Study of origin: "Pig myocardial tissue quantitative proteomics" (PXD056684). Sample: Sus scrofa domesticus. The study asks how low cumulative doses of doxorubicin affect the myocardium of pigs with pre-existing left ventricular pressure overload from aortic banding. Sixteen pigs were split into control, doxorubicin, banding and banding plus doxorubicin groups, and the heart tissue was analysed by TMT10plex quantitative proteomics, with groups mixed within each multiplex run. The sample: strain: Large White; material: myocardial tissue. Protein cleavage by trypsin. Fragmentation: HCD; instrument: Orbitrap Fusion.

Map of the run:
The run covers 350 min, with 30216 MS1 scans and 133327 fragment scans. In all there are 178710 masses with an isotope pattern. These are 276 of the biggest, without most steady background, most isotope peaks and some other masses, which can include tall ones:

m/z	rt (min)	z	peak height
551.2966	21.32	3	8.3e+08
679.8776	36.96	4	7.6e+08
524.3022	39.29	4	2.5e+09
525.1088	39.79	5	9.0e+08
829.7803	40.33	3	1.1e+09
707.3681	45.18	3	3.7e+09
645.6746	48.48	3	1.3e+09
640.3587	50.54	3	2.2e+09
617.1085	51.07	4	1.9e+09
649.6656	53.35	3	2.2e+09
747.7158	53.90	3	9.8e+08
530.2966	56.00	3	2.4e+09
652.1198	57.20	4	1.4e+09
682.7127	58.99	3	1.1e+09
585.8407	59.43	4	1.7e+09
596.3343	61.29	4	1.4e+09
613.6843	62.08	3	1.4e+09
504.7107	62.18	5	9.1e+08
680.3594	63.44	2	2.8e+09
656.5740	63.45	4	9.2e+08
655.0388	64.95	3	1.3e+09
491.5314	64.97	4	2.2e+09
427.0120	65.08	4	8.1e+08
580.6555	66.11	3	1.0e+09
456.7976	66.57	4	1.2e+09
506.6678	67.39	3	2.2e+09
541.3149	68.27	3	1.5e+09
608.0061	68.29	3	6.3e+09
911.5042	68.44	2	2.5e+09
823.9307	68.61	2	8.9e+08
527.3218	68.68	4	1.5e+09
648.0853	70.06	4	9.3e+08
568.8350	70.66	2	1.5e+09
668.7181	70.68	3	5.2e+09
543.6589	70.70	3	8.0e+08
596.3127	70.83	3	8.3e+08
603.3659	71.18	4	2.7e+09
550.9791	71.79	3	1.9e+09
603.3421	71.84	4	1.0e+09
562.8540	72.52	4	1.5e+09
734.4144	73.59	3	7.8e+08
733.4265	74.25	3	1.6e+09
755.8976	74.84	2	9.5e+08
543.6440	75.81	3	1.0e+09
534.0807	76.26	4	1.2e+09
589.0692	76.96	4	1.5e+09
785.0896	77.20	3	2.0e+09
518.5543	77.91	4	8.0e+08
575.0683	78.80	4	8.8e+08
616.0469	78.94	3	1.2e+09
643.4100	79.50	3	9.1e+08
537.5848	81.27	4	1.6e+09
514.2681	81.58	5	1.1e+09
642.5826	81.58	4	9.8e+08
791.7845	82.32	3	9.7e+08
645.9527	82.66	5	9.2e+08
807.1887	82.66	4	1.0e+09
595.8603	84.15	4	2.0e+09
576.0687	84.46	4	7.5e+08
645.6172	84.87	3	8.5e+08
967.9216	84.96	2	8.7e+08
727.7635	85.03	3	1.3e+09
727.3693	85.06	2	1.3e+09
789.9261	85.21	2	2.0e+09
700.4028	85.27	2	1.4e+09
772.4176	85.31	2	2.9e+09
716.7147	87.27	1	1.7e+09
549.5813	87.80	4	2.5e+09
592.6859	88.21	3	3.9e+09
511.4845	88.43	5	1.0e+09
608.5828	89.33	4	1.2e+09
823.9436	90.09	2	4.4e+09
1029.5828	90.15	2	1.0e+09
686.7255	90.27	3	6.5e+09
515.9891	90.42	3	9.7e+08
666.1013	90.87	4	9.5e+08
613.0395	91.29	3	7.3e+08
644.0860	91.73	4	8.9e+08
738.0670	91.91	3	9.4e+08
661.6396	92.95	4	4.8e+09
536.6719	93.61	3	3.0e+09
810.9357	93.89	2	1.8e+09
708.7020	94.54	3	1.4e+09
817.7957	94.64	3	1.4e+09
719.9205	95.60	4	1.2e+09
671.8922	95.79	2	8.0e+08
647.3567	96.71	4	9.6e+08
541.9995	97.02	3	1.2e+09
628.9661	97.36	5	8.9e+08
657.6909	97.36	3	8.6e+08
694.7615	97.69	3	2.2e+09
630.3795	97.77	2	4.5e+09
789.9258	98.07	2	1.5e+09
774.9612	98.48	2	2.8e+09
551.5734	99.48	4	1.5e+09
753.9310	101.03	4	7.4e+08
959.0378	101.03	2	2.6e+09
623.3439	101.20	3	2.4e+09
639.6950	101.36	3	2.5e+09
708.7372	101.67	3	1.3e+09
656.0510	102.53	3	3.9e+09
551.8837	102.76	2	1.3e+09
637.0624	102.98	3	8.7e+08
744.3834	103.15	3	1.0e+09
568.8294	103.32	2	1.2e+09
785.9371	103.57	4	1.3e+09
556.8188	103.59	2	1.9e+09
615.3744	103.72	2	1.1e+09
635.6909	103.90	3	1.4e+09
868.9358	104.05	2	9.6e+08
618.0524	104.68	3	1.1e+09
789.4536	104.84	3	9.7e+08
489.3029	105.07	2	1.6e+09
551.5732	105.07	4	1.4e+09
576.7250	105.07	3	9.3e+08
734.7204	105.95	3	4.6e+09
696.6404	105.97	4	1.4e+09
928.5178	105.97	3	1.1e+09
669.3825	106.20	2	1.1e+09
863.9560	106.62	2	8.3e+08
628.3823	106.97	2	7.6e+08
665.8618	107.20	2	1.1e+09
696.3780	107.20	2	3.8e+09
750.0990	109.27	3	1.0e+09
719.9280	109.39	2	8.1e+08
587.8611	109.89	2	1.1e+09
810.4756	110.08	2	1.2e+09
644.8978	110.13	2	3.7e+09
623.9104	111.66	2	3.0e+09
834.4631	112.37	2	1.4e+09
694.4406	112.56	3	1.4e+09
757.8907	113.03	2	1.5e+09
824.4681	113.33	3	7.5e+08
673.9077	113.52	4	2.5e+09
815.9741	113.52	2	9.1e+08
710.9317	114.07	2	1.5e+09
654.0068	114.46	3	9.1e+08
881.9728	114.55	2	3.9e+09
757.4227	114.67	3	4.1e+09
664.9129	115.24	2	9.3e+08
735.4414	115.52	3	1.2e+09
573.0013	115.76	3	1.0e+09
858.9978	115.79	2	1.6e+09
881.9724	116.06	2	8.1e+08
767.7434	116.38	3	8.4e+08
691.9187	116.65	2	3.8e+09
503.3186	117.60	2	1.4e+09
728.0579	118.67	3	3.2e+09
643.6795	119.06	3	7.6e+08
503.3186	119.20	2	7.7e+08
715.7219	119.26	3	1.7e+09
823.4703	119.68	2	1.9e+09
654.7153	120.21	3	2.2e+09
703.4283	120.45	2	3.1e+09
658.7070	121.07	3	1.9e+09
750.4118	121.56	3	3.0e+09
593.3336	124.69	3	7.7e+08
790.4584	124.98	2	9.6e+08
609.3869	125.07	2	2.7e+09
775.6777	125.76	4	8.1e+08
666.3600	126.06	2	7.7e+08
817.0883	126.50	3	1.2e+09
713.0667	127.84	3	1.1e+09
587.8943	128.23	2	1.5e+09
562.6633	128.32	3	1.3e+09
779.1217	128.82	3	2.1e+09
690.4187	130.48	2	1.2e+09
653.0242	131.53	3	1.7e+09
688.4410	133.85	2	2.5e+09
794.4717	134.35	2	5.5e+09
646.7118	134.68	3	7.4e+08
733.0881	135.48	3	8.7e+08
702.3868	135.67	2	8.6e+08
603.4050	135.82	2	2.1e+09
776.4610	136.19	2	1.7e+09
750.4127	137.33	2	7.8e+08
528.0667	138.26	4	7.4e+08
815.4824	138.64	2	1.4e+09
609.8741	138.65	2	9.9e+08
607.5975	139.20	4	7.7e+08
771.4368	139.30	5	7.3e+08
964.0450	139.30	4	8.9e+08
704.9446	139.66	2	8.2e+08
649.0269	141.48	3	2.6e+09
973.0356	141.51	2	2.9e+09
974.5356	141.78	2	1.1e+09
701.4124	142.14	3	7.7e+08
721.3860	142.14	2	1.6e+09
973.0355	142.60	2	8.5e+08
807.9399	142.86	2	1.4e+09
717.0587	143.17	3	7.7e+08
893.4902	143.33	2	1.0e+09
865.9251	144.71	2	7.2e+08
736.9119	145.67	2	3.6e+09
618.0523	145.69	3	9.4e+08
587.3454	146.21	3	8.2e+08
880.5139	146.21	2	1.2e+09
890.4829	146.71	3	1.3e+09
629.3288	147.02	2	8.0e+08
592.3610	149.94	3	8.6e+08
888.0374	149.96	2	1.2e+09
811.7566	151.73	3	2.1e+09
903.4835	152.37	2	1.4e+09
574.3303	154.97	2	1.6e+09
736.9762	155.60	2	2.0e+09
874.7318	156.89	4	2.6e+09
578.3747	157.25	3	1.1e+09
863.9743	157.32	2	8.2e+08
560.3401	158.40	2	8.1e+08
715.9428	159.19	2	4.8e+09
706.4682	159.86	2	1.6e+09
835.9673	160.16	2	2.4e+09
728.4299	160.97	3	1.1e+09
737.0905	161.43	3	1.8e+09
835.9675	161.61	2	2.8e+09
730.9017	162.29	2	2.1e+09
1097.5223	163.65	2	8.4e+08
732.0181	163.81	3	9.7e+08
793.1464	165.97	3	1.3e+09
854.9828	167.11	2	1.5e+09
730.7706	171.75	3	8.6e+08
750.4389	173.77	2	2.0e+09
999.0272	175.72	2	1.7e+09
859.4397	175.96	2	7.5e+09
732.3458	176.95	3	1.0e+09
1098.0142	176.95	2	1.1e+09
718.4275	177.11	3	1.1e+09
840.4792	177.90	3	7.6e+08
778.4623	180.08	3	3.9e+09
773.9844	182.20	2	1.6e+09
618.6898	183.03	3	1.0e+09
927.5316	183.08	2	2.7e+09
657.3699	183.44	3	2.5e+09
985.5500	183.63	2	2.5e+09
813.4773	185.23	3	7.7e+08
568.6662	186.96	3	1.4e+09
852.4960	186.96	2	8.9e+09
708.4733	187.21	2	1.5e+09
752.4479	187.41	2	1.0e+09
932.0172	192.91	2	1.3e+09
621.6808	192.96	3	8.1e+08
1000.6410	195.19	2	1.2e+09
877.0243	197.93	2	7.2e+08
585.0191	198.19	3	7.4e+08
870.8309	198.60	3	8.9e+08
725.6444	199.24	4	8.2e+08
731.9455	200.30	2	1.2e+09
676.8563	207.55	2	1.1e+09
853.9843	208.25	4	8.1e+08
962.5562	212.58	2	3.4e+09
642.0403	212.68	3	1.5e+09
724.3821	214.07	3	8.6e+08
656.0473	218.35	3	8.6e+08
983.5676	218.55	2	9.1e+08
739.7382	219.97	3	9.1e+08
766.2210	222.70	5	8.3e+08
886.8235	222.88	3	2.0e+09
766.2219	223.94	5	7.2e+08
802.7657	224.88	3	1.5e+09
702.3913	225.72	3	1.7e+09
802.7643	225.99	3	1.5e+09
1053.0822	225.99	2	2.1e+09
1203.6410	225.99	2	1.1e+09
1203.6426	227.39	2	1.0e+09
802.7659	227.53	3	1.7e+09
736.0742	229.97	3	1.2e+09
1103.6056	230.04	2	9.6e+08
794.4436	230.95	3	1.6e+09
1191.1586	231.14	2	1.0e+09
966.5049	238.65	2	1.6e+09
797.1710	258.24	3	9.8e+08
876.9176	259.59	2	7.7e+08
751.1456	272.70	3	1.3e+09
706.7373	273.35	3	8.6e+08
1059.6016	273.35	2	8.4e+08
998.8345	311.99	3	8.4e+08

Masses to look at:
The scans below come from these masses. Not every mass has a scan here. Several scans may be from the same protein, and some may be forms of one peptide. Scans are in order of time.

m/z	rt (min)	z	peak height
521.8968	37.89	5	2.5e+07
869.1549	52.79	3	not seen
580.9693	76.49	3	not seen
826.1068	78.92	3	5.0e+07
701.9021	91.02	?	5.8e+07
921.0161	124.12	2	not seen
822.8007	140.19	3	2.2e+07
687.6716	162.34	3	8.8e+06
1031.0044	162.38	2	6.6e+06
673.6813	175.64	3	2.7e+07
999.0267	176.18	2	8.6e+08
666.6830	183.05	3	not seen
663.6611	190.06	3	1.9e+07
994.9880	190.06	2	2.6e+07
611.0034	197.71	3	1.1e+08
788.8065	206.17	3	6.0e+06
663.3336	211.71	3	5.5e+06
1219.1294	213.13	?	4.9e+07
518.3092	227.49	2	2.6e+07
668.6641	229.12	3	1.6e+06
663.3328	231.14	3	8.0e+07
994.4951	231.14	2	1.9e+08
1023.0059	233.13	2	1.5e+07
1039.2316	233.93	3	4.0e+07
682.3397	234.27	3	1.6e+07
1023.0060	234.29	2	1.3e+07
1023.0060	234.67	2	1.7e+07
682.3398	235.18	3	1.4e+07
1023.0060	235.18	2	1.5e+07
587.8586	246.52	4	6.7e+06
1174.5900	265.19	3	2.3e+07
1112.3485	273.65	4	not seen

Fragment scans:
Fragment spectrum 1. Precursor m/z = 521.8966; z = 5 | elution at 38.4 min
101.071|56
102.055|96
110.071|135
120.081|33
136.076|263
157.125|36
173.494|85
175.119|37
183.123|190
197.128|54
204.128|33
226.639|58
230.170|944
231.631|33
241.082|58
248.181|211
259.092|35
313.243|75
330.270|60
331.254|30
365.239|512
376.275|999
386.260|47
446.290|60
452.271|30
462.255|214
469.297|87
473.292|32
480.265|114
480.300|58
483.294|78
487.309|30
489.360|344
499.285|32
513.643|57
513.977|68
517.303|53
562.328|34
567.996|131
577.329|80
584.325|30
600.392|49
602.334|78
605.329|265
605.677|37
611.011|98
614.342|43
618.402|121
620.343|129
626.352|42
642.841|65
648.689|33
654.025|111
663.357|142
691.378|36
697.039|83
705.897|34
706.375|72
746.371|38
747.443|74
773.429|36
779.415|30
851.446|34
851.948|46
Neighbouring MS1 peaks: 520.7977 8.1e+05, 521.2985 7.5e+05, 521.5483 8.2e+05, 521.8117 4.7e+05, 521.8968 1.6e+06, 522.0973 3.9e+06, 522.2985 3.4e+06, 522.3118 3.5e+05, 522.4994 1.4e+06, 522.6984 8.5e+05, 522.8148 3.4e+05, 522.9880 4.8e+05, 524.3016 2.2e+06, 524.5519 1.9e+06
Possible sequences:
  [TMT6plex]-YSQK[TMT6plex]EDK[TMT6plex]YEEEIK[TMT6plex] (prob. 0.99)
From: Tropomyosin alpha-1 chain (TPM1, P42639)
Annotation: y1 = 376.275 | y2 = 489.360 | y3 = 618.402 | y4 = 747.443 | b2 = 480.265 | b4^2+ = 483.294 | b6^2+ = 605.329 | b8^3+ = 577.329 | b9^3+ = 620.343 | b10^3+ = 663.357 | b11^3+ = 706.375 | y3-18 = 600.392 | b2-18 = 462.255 | a1 = 365.239 | a2 = 452.271 | int EE-18 = 241.082 | int EE = 259.092 | int K[TMT6plex]E-18 = 469.297 | int DK[TMT6plex] = 473.292 | int K[TMT6plex]E = 487.309 | int K[TMT6plex]ED-18 = 584.325 | int K[TMT6plex]ED = 602.334 | int K[TMT6plex]YEE = 779.415 | immonium Q = 101.071 | immonium E = 102.055 | immonium Y = 136.076 | whole tag = 230.170

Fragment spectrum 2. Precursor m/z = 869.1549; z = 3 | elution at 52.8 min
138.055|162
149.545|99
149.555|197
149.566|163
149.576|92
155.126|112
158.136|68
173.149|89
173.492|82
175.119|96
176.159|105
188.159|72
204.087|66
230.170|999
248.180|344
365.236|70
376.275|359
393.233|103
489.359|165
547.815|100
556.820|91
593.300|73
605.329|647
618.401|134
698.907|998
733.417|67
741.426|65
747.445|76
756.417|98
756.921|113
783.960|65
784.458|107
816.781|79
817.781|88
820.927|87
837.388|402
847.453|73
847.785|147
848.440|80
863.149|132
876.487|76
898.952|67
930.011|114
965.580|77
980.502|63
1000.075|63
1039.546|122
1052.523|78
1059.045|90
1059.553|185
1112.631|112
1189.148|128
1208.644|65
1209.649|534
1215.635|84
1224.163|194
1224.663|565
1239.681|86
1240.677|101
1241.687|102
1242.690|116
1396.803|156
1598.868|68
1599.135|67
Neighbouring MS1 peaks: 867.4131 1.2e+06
Same neutral mass as scan 1, in a different charge state, but 14 min later. Recurring here: that scan's b6^2+, y1, y2, y3 and y4.
Possible sequences:
  [TMT6plex]-YSQK[TMT6plex]EDK[TMT6plex]YEEEIK[TMT6plex] (prob. 0.99)
From: Tropomyosin alpha-1 chain (TPM1, P42639)
Annotation: y1 = 376.275 | y2 = 489.359 | y3 = 618.401 | y4 = 747.445 | y5 = 876.487 | y6 = 1039.546 | y7 = 1396.803 | y7^2+ = 698.907 | y8^2+ = 756.417 | b1 = 393.233 | b4 = 965.580 | b5^2+ = 547.815 | b6 = 1209.649 | b6^2+ = 605.329 | b7^2+ = 783.960 | b9^2+ = 930.011 | b11^2+ = 1059.045 | a1 = 365.236 | prec-18^3+ = 863.149 | whole tag = 230.170 | y8^2+ isotope = 756.921 | b7^2+ isotope = 784.458 | b11^2+ isotope = 1059.553

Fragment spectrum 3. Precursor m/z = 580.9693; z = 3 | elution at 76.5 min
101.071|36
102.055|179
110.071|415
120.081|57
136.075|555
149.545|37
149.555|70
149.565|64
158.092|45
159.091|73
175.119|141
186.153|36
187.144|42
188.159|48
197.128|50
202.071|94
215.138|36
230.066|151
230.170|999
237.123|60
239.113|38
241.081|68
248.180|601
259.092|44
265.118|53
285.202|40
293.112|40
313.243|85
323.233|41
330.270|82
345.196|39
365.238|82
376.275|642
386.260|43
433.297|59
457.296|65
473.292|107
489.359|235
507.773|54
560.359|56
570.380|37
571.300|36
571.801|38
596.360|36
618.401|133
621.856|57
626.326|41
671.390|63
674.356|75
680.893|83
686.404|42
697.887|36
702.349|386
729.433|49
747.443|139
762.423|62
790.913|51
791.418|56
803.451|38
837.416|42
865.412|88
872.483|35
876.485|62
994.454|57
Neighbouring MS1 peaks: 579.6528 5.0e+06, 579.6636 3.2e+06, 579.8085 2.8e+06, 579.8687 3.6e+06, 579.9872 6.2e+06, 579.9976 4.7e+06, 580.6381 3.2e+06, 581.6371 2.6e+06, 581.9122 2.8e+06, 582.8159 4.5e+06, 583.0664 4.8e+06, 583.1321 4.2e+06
Compared with scan 2, this peptide measures about 864.56 Da lighter. Recurring here: that scan's y1, y2, y3, y4 and y5.
Possible sequences:
  [TMT6plex]-EDK[Succinyl]YEEEIK[TMT6plex] (prob. 0.90)
From: Tropomyosin alpha-1 chain (TPM1, P42639) (or a close relative)
Annotation: y1 = 376.275 | y2 = 489.359 | y3 = 618.401 | y4 = 747.443 | y5 = 876.485 | b3 = 702.349 | b4 = 865.412 | b5 = 994.454 | y4-18 = 729.433 | a3 = 674.356 | a4 = 837.416 | immonium E = 102.055 | immonium Y = 136.075 | whole tag = 230.170

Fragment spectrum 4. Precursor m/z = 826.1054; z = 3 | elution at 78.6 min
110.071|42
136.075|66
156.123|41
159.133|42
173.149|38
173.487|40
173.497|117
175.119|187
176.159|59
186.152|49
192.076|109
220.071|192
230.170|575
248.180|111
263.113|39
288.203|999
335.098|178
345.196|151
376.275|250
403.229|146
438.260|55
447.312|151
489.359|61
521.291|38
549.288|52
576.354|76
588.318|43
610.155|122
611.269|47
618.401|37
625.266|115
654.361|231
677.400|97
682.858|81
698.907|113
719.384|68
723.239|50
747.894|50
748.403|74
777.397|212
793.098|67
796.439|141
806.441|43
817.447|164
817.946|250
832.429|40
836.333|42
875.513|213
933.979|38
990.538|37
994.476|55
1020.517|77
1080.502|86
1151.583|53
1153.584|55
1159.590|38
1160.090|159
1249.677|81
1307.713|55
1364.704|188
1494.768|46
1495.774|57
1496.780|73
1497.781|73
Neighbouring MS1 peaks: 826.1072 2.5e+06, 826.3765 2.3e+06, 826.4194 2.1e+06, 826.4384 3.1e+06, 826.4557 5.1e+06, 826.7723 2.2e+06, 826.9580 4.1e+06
Possible sequences:
  [TMT6plex]-YSQK[Succinyl]EDK[TMT6plex]YEEEIK[TMT6plex] (prob. 0.25)
From: Tropomyosin alpha-1 chain (TPM1, P42639), if the peptide is right
Annotation: y1 = 376.275 | y2 = 489.359 | y3 = 618.401 | y7^2+ = 698.907 | b6 = 1080.502 | b7^2+ = 719.384 | b11^2+ = 994.476 | immonium Y = 136.075 | whole tag = 230.170

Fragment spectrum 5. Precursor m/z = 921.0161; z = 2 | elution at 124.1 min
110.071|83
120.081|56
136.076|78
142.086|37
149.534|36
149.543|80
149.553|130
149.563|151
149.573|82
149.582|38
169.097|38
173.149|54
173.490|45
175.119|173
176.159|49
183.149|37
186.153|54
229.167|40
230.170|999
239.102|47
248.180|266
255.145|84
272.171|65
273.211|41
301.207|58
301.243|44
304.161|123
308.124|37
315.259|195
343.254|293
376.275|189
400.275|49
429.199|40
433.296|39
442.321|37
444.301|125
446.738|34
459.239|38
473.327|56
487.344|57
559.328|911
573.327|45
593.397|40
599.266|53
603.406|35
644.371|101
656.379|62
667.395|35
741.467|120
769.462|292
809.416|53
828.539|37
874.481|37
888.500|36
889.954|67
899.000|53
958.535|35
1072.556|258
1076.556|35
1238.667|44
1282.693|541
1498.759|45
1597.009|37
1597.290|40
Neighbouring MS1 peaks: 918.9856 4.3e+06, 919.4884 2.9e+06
Possible sequences:
  [TMT6plex]-LTDPIPTTETSIAPR (prob. 0.99)
From: AP2-associated protein kinase 1 (AAK1, F1SPM8)
Annotation: y1 = 175.119 | y2 = 272.171 | y6 = 644.371 | y10 = 1072.556 | y12 = 1282.693 | y14 = 1498.759 | b1 = 343.254 | b2 = 444.301 | b3 = 559.328 | b4 = 656.379 | b5 = 769.462 | y2-17 = 255.145 | a1 = 315.259 | a5 = 741.467 | int AP = 169.097 | int PTTE = 429.199 | whole tag = 230.170

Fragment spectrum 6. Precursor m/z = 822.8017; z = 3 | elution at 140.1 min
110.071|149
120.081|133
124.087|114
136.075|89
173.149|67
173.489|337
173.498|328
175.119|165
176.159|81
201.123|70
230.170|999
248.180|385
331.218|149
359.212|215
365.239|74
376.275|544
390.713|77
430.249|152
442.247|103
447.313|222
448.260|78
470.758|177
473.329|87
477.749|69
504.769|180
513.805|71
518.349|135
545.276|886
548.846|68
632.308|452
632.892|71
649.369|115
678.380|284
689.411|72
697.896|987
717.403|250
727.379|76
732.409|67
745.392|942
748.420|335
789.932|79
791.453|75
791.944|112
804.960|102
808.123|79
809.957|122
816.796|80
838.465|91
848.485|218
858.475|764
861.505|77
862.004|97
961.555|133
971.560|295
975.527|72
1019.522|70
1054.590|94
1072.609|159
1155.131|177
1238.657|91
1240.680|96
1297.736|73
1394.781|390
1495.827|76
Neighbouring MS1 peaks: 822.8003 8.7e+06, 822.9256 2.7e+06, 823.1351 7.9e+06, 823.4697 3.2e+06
Possible sequences: unassigned

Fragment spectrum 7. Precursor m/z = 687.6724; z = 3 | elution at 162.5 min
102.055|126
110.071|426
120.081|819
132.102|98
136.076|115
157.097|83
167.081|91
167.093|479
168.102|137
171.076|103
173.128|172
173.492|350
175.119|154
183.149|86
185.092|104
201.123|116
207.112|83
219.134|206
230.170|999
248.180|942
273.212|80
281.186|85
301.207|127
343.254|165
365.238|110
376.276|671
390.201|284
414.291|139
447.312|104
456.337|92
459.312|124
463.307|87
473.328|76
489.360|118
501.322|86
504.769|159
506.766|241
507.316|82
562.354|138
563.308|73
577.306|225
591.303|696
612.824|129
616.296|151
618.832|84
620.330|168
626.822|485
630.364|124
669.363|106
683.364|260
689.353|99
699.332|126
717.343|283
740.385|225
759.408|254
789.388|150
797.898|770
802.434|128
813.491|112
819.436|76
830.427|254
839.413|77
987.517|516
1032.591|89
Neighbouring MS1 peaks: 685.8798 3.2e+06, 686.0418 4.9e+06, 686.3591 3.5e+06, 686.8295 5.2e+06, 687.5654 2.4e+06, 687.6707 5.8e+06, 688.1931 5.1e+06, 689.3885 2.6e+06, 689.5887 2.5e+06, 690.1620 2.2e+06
Possible sequences:
  [TMT6plex]-AISEELDH[Carbamidomethyl]ALNDM[Oxidation]TSI (prob. 0.90)
From: Tropomyosin alpha-1 chain (TPM1, P42639) (or a close relative)
Annotation: y1 = 132.102 | y2 = 219.134 | b1 = 301.207 | b2 = 414.291 | b3 = 501.322 | b4 = 630.364 | b5 = 759.408 | b7 = 987.517 | b8^2+ = 591.303 | b9^2+ = 626.822 | b10^2+ = 683.364 | b11^2+ = 740.385 | b12^2+ = 797.898 | y2-18 = 201.123 | b12-17^2+ = 789.388 | a1 = 273.212 | a3 = 473.328 | immonium E = 102.055 | immonium H = 110.071 | whole tag = 230.170

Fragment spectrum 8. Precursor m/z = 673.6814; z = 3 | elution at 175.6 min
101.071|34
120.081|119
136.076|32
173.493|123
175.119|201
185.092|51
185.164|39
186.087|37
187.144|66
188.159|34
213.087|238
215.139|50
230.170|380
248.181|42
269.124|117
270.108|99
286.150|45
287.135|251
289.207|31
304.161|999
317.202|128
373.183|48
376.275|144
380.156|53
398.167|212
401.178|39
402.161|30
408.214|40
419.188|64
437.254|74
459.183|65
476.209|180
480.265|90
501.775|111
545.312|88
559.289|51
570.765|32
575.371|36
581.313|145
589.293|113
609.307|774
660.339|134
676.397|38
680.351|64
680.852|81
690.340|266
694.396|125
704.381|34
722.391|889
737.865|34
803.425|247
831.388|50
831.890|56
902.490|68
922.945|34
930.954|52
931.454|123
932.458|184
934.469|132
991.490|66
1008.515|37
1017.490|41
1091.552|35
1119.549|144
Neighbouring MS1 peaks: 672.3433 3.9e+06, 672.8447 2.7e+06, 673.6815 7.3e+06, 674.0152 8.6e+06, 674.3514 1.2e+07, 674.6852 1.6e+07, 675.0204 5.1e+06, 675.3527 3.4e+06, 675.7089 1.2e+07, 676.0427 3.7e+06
Possible sequences:
  [TMT6plex]-SIDDLEDELYAQK[TMT6plex] with a sodium ion in place of a proton (+21.982 Da) (unlocalised) (prob. 0.40)
From: Tropomyosin alpha-1 chain (TPM1, P42639), if the peptide is right
Annotation: y1 = 376.275 | y3 = 575.371 | y6^2+ = 501.775 | y7^2+ = 559.289 | y9^2+ = 680.351 | y10^2+ = 737.865 | b1 = 317.202 | b3 = 545.312 | b4 = 660.339 | b7 = 1017.490 | a1 = 289.207 | immonium Q = 101.071 | immonium Y = 136.076 | whole tag = 230.170 | y9^2+ isotope = 680.852

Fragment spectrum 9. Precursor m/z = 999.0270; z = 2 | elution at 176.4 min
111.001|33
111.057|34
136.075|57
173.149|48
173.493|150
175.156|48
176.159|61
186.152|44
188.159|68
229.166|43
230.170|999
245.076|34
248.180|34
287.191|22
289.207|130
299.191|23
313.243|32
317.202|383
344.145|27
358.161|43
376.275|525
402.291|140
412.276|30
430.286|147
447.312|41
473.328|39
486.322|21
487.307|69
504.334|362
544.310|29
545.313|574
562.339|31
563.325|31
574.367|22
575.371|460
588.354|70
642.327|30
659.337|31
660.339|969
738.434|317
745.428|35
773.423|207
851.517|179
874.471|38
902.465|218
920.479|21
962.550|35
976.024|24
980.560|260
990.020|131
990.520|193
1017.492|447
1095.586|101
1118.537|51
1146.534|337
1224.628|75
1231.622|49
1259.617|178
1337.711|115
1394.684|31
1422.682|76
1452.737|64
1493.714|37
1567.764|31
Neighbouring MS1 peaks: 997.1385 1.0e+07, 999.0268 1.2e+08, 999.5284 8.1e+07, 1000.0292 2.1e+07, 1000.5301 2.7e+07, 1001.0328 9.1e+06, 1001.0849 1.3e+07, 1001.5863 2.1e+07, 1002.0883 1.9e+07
Possible sequences:
  [TMT6plex]-SIDDLEDELYAQK[TMT6plex] (prob. 0.99)
From: Tropomyosin alpha-1 chain (TPM1, P42639)
Annotation: y1 = 376.275 | y2 = 504.334 | y3 = 575.371 | y4 = 738.434 | y5 = 851.517 | y6 = 980.560 | y7 = 1095.586 | y8 = 1224.628 | y9 = 1337.711 | y10 = 1452.737 | y11 = 1567.764 | b1 = 317.202 | b2 = 430.286 | b3 = 545.313 | b4 = 660.339 | b5 = 773.423 | b6 = 902.465 | b7 = 1017.492 | b8 = 1146.534 | b9 = 1259.617 | b10 = 1422.682 | b11 = 1493.714 | y2-18 = 486.322 | y2-17 = 487.307 | y6-18 = 962.550 | b2-18 = 412.276 | b4-18 = 642.327 | a1 = 289.207 | a2 = 402.291 | a5 = 745.428 | a6 = 874.471 | a8 = 1118.537 | a9 = 1231.622 | a10 = 1394.684 | prec-18^2+ = 990.020 | prec-17^2+ = 990.520 | int ED = 245.076 | int IDD = 344.145 | int DLE = 358.161 | immonium Y = 136.075 | whole tag = 230.170

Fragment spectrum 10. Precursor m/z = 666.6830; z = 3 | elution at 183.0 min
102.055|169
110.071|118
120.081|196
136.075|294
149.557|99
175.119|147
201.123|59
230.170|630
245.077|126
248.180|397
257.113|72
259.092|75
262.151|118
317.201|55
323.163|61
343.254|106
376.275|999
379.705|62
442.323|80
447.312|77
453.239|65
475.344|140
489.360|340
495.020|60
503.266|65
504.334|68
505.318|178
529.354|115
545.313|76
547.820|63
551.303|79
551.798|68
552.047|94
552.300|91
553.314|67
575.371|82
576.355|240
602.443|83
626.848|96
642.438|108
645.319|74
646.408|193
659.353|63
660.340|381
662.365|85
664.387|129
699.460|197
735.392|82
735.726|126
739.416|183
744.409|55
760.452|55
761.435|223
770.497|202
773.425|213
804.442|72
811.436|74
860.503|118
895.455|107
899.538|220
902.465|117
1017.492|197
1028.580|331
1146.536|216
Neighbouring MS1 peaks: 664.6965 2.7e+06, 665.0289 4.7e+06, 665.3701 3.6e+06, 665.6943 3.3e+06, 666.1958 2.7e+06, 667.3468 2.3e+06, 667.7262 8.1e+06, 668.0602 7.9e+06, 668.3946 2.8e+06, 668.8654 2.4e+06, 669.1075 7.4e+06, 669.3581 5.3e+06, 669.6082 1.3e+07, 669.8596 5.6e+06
Relative to scan 9, the neutral mass is about 0.99 Da heavier. Shared peaks include that scan's b1, b3, b4, b5, b6, b7, b8 and y1. Shifted by that mass: scan 9's y2 to 505.318, y3 to 576.355, y4 to 739.416.
Possible sequences:
  [TMT6plex]-SIDDLEDELYAQ[Deamidated]K[TMT6plex] (prob. 0.98)
From: Tropomyosin alpha-1 chain (TPM1, P42639)
Annotation: y1 = 376.275 | y2 = 505.318 | y3 = 576.355 | y4 = 739.416 | b1 = 317.201 | b3 = 545.313 | b4 = 660.340 | b5 = 773.425 | b6 = 902.465 | b7 = 1017.492 | b8 = 1146.536 | immonium E = 102.055 | immonium Y = 136.075 | whole tag = 230.170

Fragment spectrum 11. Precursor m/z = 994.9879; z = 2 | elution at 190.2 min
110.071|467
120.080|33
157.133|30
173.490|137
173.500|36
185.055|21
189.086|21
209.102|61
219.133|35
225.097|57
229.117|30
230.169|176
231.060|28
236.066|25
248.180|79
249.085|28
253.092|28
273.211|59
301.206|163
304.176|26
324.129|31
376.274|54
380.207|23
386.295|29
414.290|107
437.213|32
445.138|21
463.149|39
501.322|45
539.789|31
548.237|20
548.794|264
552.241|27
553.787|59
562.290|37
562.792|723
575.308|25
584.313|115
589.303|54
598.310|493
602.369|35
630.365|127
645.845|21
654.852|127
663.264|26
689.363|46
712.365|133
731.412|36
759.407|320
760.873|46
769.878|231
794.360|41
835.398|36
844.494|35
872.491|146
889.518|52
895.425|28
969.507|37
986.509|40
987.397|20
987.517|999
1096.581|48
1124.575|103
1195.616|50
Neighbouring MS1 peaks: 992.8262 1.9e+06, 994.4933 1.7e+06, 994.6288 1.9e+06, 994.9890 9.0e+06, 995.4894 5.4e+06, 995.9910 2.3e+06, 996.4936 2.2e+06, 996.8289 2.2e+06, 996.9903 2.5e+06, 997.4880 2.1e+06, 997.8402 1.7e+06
Compared with scan 7, the neutral mass is about 72.03 Da lighter. Shared peaks include scan 7's b1, b2, b3, b4, b5, b7 and y2.
Possible sequences:
  [TMT6plex]-AISEELDHALN[Deamidated]DMTSI (prob. 0.99)
From: Tropomyosin alpha-1 chain (TPM1, P42639) (or a close relative)
Annotation: y2 = 219.133 | y7 = 794.360 | b1 = 301.206 | b2 = 414.290 | b3 = 501.322 | b4 = 630.365 | b5 = 759.407 | b6 = 872.491 | b7 = 987.517 | b8 = 1124.575 | b8^2+ = 562.792 | b9 = 1195.616 | b9^2+ = 598.310 | b10^2+ = 654.852 | b11^2+ = 712.365 | b12^2+ = 769.878 | b13^2+ = 835.398 | y5-18 = 548.237 | y6-18 = 663.264 | b7-18 = 969.507 | b8-18^2+ = 553.787 | b9-18^2+ = 589.303 | b10-18^2+ = 645.845 | b12-18^2+ = 760.873 | a1 = 273.211 | a2 = 386.295 | a4 = 602.369 | a5 = 731.412 | a6 = 844.494 | a8 = 1096.581 | int TS = 189.086 | int HA = 209.102 | int DH-28 = 225.097 | int LD = 229.117 | int N[Deamidated]D = 231.060 | int DH = 253.092 | int DHA = 324.129 | int LDHA = 437.213 | int N[Deamidated]DMT = 463.149 | immonium H = 110.071 | whole tag = 230.169

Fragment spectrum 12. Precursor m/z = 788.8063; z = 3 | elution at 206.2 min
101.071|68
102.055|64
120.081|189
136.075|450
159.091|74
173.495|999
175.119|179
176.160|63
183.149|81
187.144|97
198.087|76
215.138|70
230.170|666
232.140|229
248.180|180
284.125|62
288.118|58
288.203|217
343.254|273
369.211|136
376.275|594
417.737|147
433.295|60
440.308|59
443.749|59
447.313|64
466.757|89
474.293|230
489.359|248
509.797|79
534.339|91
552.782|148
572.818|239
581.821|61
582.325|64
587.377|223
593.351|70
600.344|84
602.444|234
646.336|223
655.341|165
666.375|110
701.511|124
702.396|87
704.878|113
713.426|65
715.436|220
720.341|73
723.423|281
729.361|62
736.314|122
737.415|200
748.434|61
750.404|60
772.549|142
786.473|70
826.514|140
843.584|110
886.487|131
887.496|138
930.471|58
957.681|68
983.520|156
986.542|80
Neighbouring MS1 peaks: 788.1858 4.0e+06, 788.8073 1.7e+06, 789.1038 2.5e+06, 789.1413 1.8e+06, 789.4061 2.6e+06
Possible sequences:
  [TMT6plex]-AHVEAPIAGSM[Oxidation]VLAAVLLK[TMT6plex] (prob. 0.99)
From: NADH-ubiquinone oxidoreductase chain 4 (MT-ND4, O79881)
Annotation: y1 = 376.275 | y2 = 489.359 | y3 = 602.444 | y4 = 701.511 | y5 = 772.549 | y6 = 843.584 | b4 = 666.375 | b5 = 737.415 | b5^2+ = 369.211 | b6^2+ = 417.737 | b8^2+ = 509.797 | b10^2+ = 581.821 | b11^2+ = 655.341 | b12^2+ = 704.878 | b10-18^2+ = 572.818 | b11-18^2+ = 646.336 | immonium E = 102.055 | whole tag = 230.170 | b10^2+ isotope = 582.325

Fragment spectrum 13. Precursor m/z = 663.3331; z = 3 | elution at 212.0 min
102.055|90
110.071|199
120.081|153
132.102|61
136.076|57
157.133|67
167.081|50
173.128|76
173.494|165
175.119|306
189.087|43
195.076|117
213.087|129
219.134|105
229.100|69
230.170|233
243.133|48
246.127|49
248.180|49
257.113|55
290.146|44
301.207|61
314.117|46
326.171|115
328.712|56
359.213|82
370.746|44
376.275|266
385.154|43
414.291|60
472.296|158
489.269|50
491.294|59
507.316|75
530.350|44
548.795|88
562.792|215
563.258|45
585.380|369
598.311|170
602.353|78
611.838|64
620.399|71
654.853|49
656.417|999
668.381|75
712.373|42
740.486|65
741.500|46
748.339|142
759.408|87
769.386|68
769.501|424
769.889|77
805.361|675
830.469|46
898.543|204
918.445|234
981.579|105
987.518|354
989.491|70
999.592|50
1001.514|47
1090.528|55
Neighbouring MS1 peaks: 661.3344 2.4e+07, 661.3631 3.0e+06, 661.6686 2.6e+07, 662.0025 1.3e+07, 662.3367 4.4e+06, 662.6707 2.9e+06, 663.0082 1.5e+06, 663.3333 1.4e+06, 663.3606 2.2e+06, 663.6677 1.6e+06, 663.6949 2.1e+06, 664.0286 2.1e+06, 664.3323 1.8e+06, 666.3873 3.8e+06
Against scan 11, the neutral mass is about 0.98 Da lighter. Shared peaks include scan 11's b1, b2, b5, b7, b8^2+, b9^2+, b10^2+ and y2. Moved by the same mass, divided by the ion's charge: scan 11's b12^2+ to 769.386.
Possible sequences:
  [TMT6plex]-AISEELDHALNDMTSI (prob. 0.99)
From: Tropomyosin alpha-1 chain (TPM1, P42639) (or a close relative)
Annotation: y1 = 132.102 | y2 = 219.134 | b1 = 301.207 | b2 = 414.291 | b5 = 759.408 | b7 = 987.518 | b8^2+ = 562.792 | b9^2+ = 598.311 | b10^2+ = 654.853 | b12^2+ = 769.386 | immonium E = 102.055 | immonium H = 110.071 | whole tag = 230.170 | b12^2+ isotope = 769.889
Another precursor seems to contribute: [TMT6plex]-ELLALETALGGQC[Carbamidomethyl]LDR, charge 3, m/z 663.36; its peaks: y1 = 175.119 | y2 = 290.146 | b2 = 472.296 | y4 = 563.258 | b3 = 585.380 | b4 = 656.417 | y6 = 748.339 | b5 = 769.501 | y7 = 805.361 | b6 = 898.543 | y8 = 918.445 | b7 = 999.592 | y10 = 1090.528

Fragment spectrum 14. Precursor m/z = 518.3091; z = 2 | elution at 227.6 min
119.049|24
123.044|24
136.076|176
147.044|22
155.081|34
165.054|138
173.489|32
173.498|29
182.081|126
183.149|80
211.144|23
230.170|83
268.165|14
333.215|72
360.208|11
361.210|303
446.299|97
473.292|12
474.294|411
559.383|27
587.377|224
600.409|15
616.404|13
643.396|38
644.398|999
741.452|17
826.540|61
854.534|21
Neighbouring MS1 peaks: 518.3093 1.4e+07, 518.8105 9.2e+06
Possible sequences:
  [TMT6plex]-MILGPLY (prob. 0.99)
From: NADH-ubiquinone oxidoreductase chain 4 (MT-ND4, O79881)
Annotation: y1 = 182.081 | b1 = 361.210 | b2 = 474.294 | b3 = 587.377 | b4 = 644.398 | b5 = 741.452 | b6 = 854.534 | a1 = 333.215 | a2 = 446.299 | a3 = 559.383 | a4 = 616.404 | a6 = 826.540 | int GP = 155.081 | int PL-28 = 183.149 | int PL = 211.144 | int LGP = 268.165 | immonium Y = 136.076 | whole tag = 230.170

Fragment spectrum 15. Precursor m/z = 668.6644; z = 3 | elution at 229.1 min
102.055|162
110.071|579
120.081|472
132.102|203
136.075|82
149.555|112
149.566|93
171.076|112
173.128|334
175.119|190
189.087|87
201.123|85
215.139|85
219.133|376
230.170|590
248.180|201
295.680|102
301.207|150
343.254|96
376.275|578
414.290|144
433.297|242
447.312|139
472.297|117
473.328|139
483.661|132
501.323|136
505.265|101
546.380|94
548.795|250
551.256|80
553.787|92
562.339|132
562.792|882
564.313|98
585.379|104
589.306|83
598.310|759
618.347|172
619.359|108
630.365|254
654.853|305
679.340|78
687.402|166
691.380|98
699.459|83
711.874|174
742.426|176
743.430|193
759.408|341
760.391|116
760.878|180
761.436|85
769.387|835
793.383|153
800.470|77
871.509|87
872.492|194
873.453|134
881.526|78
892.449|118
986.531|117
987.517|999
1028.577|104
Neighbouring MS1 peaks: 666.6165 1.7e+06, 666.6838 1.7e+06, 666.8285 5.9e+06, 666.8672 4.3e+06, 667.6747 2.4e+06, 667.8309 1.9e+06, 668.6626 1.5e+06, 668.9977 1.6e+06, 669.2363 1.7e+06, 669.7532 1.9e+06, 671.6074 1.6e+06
Relative to scan 7, the neutral mass is about 57.02 Da lighter. Shared peaks include that scan's b1, b2, b3, b4, b5, b7, y1 and y2. Shifted by that mass, divided by the ion's charge: that scan's b8^2+ to 562.792, b9^2+ to 598.310, b10^2+ to 654.853, b11^2+ to 711.874, b12^2+ to 769.387.
Possible sequences:
  [TMT6plex]-AISEELDHALNDM[Oxidation]TSI (prob. 0.99)
From: Tropomyosin alpha-1 chain (TPM1, P42639) (or a close relative)
Annotation: y1 = 132.102 | y2 = 219.133 | b1 = 301.207 | b2 = 414.290 | b3 = 501.323 | b4 = 630.365 | b5 = 759.408 | b6 = 872.492 | b7 = 987.517 | b8^2+ = 562.792 | b9^2+ = 598.310 | b10^2+ = 654.853 | b11^2+ = 711.874 | b12^2+ = 769.387 | y2-18 = 201.123 | b8-18^2+ = 553.787 | b9-18^2+ = 589.306 | b12-17^2+ = 760.878 | a3 = 473.328 | int TS-18 = 171.076 | int TS = 189.087 | immonium E = 102.055 | immonium H = 110.071 | whole tag = 230.170

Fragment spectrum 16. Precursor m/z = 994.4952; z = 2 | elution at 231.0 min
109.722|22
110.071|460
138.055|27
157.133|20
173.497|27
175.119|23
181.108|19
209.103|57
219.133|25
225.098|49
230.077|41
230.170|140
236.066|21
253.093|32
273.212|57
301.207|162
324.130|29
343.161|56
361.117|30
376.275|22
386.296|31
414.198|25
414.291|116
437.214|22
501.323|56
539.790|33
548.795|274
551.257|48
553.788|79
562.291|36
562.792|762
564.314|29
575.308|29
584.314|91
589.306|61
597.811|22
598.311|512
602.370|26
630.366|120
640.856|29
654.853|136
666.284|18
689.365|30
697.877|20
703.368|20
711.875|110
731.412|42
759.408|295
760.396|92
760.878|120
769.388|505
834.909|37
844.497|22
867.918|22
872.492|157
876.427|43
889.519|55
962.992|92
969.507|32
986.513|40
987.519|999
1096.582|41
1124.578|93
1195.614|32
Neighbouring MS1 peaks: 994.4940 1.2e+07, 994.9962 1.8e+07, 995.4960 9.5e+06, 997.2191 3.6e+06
The same neutral mass as scan 13, at another charge, but 19 min later. Shared peaks include that scan's b2, b5, b7, b8^2+, b9^2+, b10^2+, b12^2+ and y2.
Possible sequences:
  [TMT6plex]-AISEELDHALNDMTSI (prob. 0.99)
From: Tropomyosin alpha-1 chain (TPM1, P42639) (or a close relative)
Annotation: y2 = 219.133 | b1 = 301.207 | b2 = 414.291 | b3 = 501.323 | b4 = 630.366 | b5 = 759.408 | b6 = 872.492 | b7 = 987.519 | b8 = 1124.578 | b8^2+ = 562.792 | b9 = 1195.614 | b9^2+ = 598.311 | b10^2+ = 654.853 | b11^2+ = 711.875 | b12^2+ = 769.388 | b13^2+ = 834.909 | b7-18 = 969.507 | b8-18^2+ = 553.788 | b9-18^2+ = 589.306 | b11-17^2+ = 703.368 | b12-17^2+ = 760.878 | b14-18^2+ = 876.427 | a1 = 273.212 | a2 = 386.296 | a4 = 602.370 | a5 = 731.412 | a6 = 844.497 | a8 = 1096.582 | int HA-28 = 181.108 | int HA = 209.103 | int DH-28 = 225.098 | int ND = 230.077 | int DH = 253.093 | int DHA = 324.130 | int LND = 343.161 | int NDM = 361.117 | int ALND = 414.198 | int LDHA = 437.214 | immonium H = 110.071 | whole tag = 230.170

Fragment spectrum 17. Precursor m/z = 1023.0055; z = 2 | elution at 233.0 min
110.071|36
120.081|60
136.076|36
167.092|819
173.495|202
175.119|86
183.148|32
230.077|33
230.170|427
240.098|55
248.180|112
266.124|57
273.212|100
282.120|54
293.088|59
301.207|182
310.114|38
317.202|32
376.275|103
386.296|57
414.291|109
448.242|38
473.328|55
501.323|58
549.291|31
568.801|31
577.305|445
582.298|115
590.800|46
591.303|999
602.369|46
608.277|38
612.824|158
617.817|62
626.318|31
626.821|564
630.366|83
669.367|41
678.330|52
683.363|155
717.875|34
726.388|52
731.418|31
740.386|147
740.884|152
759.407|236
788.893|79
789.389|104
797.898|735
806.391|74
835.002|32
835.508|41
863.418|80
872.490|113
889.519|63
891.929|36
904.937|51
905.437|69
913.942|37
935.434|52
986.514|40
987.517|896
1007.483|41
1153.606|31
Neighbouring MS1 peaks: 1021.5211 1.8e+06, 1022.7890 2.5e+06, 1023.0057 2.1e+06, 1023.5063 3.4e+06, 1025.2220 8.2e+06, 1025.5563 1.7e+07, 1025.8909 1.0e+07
Compared with scan 13, this peptide measures about 57.02 Da heavier. The peaks in common include that scan's b1, b2, b5 and b7. Moved by the same mass, divided by the ion's charge: scan 13's b8^2+ to 591.303, b9^2+ to 626.821, b10^2+ to 683.363, b12^2+ to 797.898.
Possible sequences:
  [TMT6plex]-AISEELDH[Carbamidomethyl]ALNDMTSI (prob. 0.75)
From: Tropomyosin alpha-1 chain (TPM1, P42639) (or a close relative), if the peptide is right
Annotation: b1 = 301.207 | b2 = 414.291 | b3 = 501.323 | b4 = 630.366 | b5 = 759.407 | b6 = 872.490 | b7 = 987.517 | b8^2+ = 591.303 | b9^2+ = 626.821 | b10^2+ = 683.363 | b11^2+ = 740.386 | b12^2+ = 797.898 | b13^2+ = 863.418 | b14^2+ = 913.942 | b8-18^2+ = 582.298 | b9-18^2+ = 617.817 | b12-18^2+ = 788.893 | b12-17^2+ = 789.389 | b14-18^2+ = 904.937 | b14-17^2+ = 905.437 | a1 = 273.212 | a2 = 386.296 | a3 = 473.328 | a4 = 602.369 | a5 = 731.418 | int ND = 230.077 | int H[Carbamidomethyl]A = 266.124 | int DH[Carbamidomethyl]-28 = 282.120 | int DH[Carbamidomethyl] = 310.114 | immonium H = 110.071 | whole tag = 230.170 | b11^2+ isotope = 740.884

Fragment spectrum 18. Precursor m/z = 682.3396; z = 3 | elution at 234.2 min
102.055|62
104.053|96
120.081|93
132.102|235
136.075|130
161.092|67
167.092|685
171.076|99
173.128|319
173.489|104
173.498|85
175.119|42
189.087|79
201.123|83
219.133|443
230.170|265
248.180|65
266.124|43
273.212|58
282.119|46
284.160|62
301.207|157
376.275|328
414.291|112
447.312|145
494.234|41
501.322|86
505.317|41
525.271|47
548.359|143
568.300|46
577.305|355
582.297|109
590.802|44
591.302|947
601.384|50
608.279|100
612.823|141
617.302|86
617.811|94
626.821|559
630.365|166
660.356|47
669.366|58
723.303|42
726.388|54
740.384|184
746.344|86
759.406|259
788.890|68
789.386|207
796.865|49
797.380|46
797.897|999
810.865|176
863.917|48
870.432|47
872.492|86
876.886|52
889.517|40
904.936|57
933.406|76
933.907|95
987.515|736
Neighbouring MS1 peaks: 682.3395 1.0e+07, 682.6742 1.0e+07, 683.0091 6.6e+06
Relative to scan 13, this peptide measures about 57.02 Da heavier. Recurring here: scan 13's b1, b2, b5, b7, y1 and y2. Moved by the same mass, divided by the ion's charge: that scan's b8^2+ to 591.302, b9^2+ to 626.821, b12^2+ to 797.897.
Possible sequences:
  [TMT6plex]-AISEELDH[Carbamidomethyl]ALNDMTSI (prob. 0.90)
From: Tropomyosin alpha-1 chain (TPM1, P42639) (or a close relative)
Annotation: y1 = 132.102 | y2 = 219.133 | b1 = 301.207 | b2 = 414.291 | b3 = 501.322 | b4 = 630.365 | b5 = 759.406 | b6 = 872.492 | b7 = 987.515 | b8^2+ = 591.302 | b9^2+ = 626.821 | b11^2+ = 740.384 | b12^2+ = 797.897 | y2-18 = 201.123 | b8-18^2+ = 582.297 | b9-18^2+ = 617.811 | b12-18^2+ = 788.890 | b12-17^2+ = 789.386 | b14-18^2+ = 904.936 | a1 = 273.212 | int TS-28 = 161.092 | int TS-18 = 171.076 | int TS = 189.087 | int H[Carbamidomethyl]A = 266.124 | int LDH[Carbamidomethyl]A = 494.234 | immonium E = 102.055 | immonium M = 104.053 | whole tag = 230.170

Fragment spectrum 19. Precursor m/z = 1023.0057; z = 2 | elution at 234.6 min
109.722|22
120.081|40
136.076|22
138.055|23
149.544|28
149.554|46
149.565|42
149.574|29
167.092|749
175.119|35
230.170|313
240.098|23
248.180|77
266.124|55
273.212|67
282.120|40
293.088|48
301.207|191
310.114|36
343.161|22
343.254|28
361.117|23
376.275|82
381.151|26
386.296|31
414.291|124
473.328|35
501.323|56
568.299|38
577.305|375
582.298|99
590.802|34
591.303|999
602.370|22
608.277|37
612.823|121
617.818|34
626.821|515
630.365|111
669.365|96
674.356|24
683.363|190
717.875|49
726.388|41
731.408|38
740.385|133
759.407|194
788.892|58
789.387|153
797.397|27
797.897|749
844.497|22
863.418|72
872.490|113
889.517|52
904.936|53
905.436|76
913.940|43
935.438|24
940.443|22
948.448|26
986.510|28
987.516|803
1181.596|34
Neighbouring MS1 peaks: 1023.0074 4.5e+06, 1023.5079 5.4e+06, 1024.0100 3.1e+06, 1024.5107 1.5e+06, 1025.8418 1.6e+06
The same neutral mass as scan 18, in a different charge state and at about the same time. Shared peaks include scan 18's b4, b5, b6, b7, b8^2+, b9^2+, b11^2+ and b12^2+.
Possible sequences:
  [TMT6plex]-AISEELDH[Carbamidomethyl]ALNDMTSI (prob. 0.90)
From: Tropomyosin alpha-1 chain (TPM1, P42639) (or a close relative)
Annotation: b1 = 301.207 | b2 = 414.291 | b3 = 501.323 | b4 = 630.365 | b5 = 759.407 | b6 = 872.490 | b7 = 987.516 | b8 = 1181.596 | b8^2+ = 591.303 | b9^2+ = 626.821 | b10^2+ = 683.363 | b11^2+ = 740.385 | b12^2+ = 797.897 | b13^2+ = 863.418 | b14^2+ = 913.940 | b8-18^2+ = 582.298 | b9-18^2+ = 617.818 | b10-18^2+ = 674.356 | b12-18^2+ = 788.892 | b12-17^2+ = 789.387 | b14-18^2+ = 904.936 | b14-17^2+ = 905.436 | b15-18^2+ = 948.448 | a1 = 273.212 | a2 = 386.296 | a3 = 473.328 | a4 = 602.370 | a5 = 731.408 | a6 = 844.497 | int H[Carbamidomethyl]A = 266.124 | int DH[Carbamidomethyl]-28 = 282.120 | int DH[Carbamidomethyl] = 310.114 | int LND = 343.161 | int NDM = 361.117 | int DH[Carbamidomethyl]A = 381.151 | whole tag = 230.170

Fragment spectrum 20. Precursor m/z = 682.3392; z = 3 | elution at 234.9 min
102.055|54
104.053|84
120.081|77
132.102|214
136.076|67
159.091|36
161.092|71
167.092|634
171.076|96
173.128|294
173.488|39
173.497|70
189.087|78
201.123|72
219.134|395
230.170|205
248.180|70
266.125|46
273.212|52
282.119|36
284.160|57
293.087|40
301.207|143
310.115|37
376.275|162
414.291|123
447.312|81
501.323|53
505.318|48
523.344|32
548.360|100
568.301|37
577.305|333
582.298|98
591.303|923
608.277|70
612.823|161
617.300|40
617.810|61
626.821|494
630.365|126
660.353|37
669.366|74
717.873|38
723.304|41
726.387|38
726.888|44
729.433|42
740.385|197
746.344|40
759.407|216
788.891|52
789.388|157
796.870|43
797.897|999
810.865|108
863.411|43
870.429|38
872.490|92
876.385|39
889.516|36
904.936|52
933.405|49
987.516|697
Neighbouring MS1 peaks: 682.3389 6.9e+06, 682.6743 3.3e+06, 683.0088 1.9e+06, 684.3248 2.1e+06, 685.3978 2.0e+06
The same neutral mass as scan 19, at another charge and at about the same time. Shared peaks include that scan's b5, b6, b7, b8^2+, b9^2+, b11^2+, b12^2+ and b13^2+.
Possible sequences:
  [TMT6plex]-AISEELDH[Carbamidomethyl]ALNDMTSI (prob. 0.90)
From: Tropomyosin alpha-1 chain (TPM1, P42639) (or a close relative)
Annotation: y1 = 132.102 | y2 = 219.134 | b1 = 301.207 | b2 = 414.291 | b3 = 501.323 | b4 = 630.365 | b5 = 759.407 | b6 = 872.490 | b7 = 987.516 | b8^2+ = 591.303 | b9^2+ = 626.821 | b11^2+ = 740.385 | b12^2+ = 797.897 | b13^2+ = 863.411 | y2-18 = 201.123 | b8-18^2+ = 582.298 | b9-18^2+ = 617.810 | b12-18^2+ = 788.891 | b12-17^2+ = 789.388 | b14-18^2+ = 904.936 | a1 = 273.212 | int TS-28 = 161.092 | int TS-18 = 171.076 | int TS = 189.087 | int H[Carbamidomethyl]A = 266.125 | int DH[Carbamidomethyl]-28 = 282.119 | int DH[Carbamidomethyl] = 310.115 | immonium E = 102.055 | immonium M = 104.053 | whole tag = 230.170

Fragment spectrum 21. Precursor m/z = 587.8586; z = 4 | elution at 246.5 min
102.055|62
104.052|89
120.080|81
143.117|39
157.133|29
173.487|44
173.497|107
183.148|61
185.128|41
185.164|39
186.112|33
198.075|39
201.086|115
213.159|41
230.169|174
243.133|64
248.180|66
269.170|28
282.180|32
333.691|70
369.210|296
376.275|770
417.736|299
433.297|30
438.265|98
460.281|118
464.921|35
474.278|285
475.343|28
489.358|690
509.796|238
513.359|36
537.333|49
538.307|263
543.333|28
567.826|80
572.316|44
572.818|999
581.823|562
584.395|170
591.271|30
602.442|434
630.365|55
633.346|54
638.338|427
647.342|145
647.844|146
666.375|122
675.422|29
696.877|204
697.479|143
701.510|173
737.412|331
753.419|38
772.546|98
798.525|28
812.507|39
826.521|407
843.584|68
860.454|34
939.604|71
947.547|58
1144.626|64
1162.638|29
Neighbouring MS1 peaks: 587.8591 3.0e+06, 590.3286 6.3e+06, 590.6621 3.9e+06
Against scan 12, the neutral mass is about 15.99 Da lighter. Shared peaks include that scan's b8^2+, b10^2+, y1, y2, y3, y4, y5 and y6. Moved by the same mass, divided by the ion's charge: that scan's b11^2+ to 647.342, b12^2+ to 696.877.
Possible sequences:
  [TMT6plex]-AHVEAPIAGSMVLAAVLLK[TMT6plex] (prob. 0.99)
From: NADH-ubiquinone oxidoreductase chain 4 (MT-ND4, O79881)
Annotation: y1 = 376.275 | y2 = 489.358 | y3 = 602.442 | y4 = 701.510 | y5 = 772.546 | y6 = 843.584 | b2 = 438.265 | b3 = 537.333 | b3^2+ = 269.170 | b4 = 666.375 | b4^2+ = 333.691 | b5 = 737.412 | b5^2+ = 369.210 | b6^2+ = 417.736 | b7 = 947.547 | b7^2+ = 474.278 | b8^2+ = 509.796 | b9^2+ = 538.307 | b10 = 1162.638 | b10^2+ = 581.823 | b11^2+ = 647.342 | b12^2+ = 696.877 | b13^2+ = 753.419 | b10-18 = 1144.626 | b10-18^2+ = 572.818 | b11-18^2+ = 638.338 | int IA-28 = 157.133 | int IA = 185.128 | int VL-28 = 185.164 | int EA = 201.086 | int VL = 213.159 | int API = 282.180 | immonium E = 102.055 | immonium M = 104.052 | whole tag = 230.169 | b11^2+ isotope = 647.844

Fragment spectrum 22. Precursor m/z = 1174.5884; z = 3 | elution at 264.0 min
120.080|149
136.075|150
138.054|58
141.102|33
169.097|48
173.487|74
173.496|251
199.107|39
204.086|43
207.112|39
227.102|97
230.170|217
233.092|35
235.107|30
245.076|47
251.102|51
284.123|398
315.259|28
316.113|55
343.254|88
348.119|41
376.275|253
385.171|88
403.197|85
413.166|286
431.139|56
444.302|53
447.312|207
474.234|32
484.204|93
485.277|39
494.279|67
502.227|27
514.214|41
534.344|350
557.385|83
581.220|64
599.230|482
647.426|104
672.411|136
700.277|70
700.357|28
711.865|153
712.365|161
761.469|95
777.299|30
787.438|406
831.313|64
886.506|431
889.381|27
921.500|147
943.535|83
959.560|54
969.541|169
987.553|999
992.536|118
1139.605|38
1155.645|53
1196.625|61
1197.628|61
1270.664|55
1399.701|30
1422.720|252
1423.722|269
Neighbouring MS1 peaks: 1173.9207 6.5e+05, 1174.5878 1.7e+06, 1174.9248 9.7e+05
Possible sequences: unknown

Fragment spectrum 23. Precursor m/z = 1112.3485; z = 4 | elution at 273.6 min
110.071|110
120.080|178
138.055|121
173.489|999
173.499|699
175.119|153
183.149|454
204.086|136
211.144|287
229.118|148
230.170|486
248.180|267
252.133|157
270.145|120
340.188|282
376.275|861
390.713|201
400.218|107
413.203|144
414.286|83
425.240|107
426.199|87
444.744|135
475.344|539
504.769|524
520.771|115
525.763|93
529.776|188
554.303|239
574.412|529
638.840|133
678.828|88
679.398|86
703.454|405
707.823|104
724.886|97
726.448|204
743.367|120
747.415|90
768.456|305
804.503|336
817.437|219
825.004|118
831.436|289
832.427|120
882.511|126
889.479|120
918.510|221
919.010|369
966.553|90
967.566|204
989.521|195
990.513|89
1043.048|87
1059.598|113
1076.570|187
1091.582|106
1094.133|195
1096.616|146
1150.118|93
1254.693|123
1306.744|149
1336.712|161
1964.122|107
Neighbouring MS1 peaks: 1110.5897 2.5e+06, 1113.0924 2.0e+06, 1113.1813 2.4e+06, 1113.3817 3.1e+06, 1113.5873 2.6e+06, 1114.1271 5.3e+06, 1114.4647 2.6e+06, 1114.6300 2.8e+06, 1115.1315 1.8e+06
Possible sequences: none found

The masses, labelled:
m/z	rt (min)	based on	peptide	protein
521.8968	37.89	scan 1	[TMT6plex]-YSQK[TMT6plex]EDK[TMT6plex]YEEEIK[TMT6plex]	TPM1
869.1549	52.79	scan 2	[TMT6plex]-YSQK[TMT6plex]EDK[TMT6plex]YEEEIK[TMT6plex]	TPM1
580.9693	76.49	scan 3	[TMT6plex]-EDK[Succinyl]YEEEIK[TMT6plex]	TPM1 (or a close relative)
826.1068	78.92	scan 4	[TMT6plex]-YSQK[Succinyl]EDK[TMT6plex]YEEEIK[TMT6plex] (only a guess)	TPM1, if the peptide is right
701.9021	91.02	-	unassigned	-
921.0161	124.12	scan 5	[TMT6plex]-LTDPIPTTETSIAPR	AAK1
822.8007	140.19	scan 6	unassigned	-
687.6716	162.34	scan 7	[TMT6plex]-AISEELDH[Carbamidomethyl]ALNDM[Oxidation]TSI	TPM1 (or a close relative)
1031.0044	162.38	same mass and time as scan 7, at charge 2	[TMT6plex]-AISEELDH[Carbamidomethyl]ALNDM[Oxidation]TSI	TPM1 (or a close relative)
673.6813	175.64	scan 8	[TMT6plex]-SIDDLEDELYAQK[TMT6plex] plus a sodium ion in place of a proton (+21.982 Da), site not determined (only a guess)	TPM1, if the peptide is right
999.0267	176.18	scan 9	[TMT6plex]-SIDDLEDELYAQK[TMT6plex]	TPM1
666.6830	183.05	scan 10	[TMT6plex]-SIDDLEDELYAQ[Deamidated]K[TMT6plex]	TPM1
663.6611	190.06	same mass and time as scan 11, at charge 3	[TMT6plex]-AISEELDHALN[Deamidated]DMTSI	TPM1 (or a close relative)
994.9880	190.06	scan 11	[TMT6plex]-AISEELDHALN[Deamidated]DMTSI	TPM1 (or a close relative)
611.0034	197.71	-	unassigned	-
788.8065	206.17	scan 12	[TMT6plex]-AHVEAPIAGSM[Oxidation]VLAAVLLK[TMT6plex]	MT-ND4
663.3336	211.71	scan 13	[TMT6plex]-AISEELDHALNDMTSI	TPM1 (or a close relative)
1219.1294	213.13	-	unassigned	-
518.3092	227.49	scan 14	[TMT6plex]-MILGPLY	MT-ND4
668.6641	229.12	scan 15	[TMT6plex]-AISEELDHALNDM[Oxidation]TSI	TPM1 (or a close relative)
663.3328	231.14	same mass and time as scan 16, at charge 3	[TMT6plex]-AISEELDHALNDMTSI	TPM1 (or a close relative)
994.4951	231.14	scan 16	[TMT6plex]-AISEELDHALNDMTSI	TPM1 (or a close relative)
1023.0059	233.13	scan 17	[TMT6plex]-AISEELDH[Carbamidomethyl]ALNDMTSI (uncertain)	TPM1 (or a close relative), if the peptide is right
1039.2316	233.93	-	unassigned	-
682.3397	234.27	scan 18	[TMT6plex]-AISEELDH[Carbamidomethyl]ALNDMTSI	TPM1 (or a close relative)
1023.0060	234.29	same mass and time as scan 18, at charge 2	[TMT6plex]-AISEELDH[Carbamidomethyl]ALNDMTSI	TPM1 (or a close relative)
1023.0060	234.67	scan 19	[TMT6plex]-AISEELDH[Carbamidomethyl]ALNDMTSI	TPM1 (or a close relative)
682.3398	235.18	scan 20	[TMT6plex]-AISEELDH[Carbamidomethyl]ALNDMTSI	TPM1 (or a close relative)
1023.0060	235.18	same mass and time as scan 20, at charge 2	[TMT6plex]-AISEELDH[Carbamidomethyl]ALNDMTSI	TPM1 (or a close relative)
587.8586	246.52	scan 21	[TMT6plex]-AHVEAPIAGSMVLAAVLLK[TMT6plex]	MT-ND4
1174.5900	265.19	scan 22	unassigned	-
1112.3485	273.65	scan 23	unassigned	-

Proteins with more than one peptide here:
- Scans 1, 2, 3, 7, 9, 10, 11, 13, 15, 16, 18, 19 and 20: 4 peptides of Tropomyosin alpha-1 chain (TPM1, P42639). These scans cover residues 214-226, 252-264 and 269-284 of its 284 residues. 2 of the peptides could also come from a close relative. Scans 4, 8 and 17 may belong here too.
- Scans 12, 14 and 21: 2 peptides of NADH-ubiquinone oxidoreductase chain 4 (MT-ND4, O79881). These scans cover residues 219-237 and 453-459 of its 459 residues.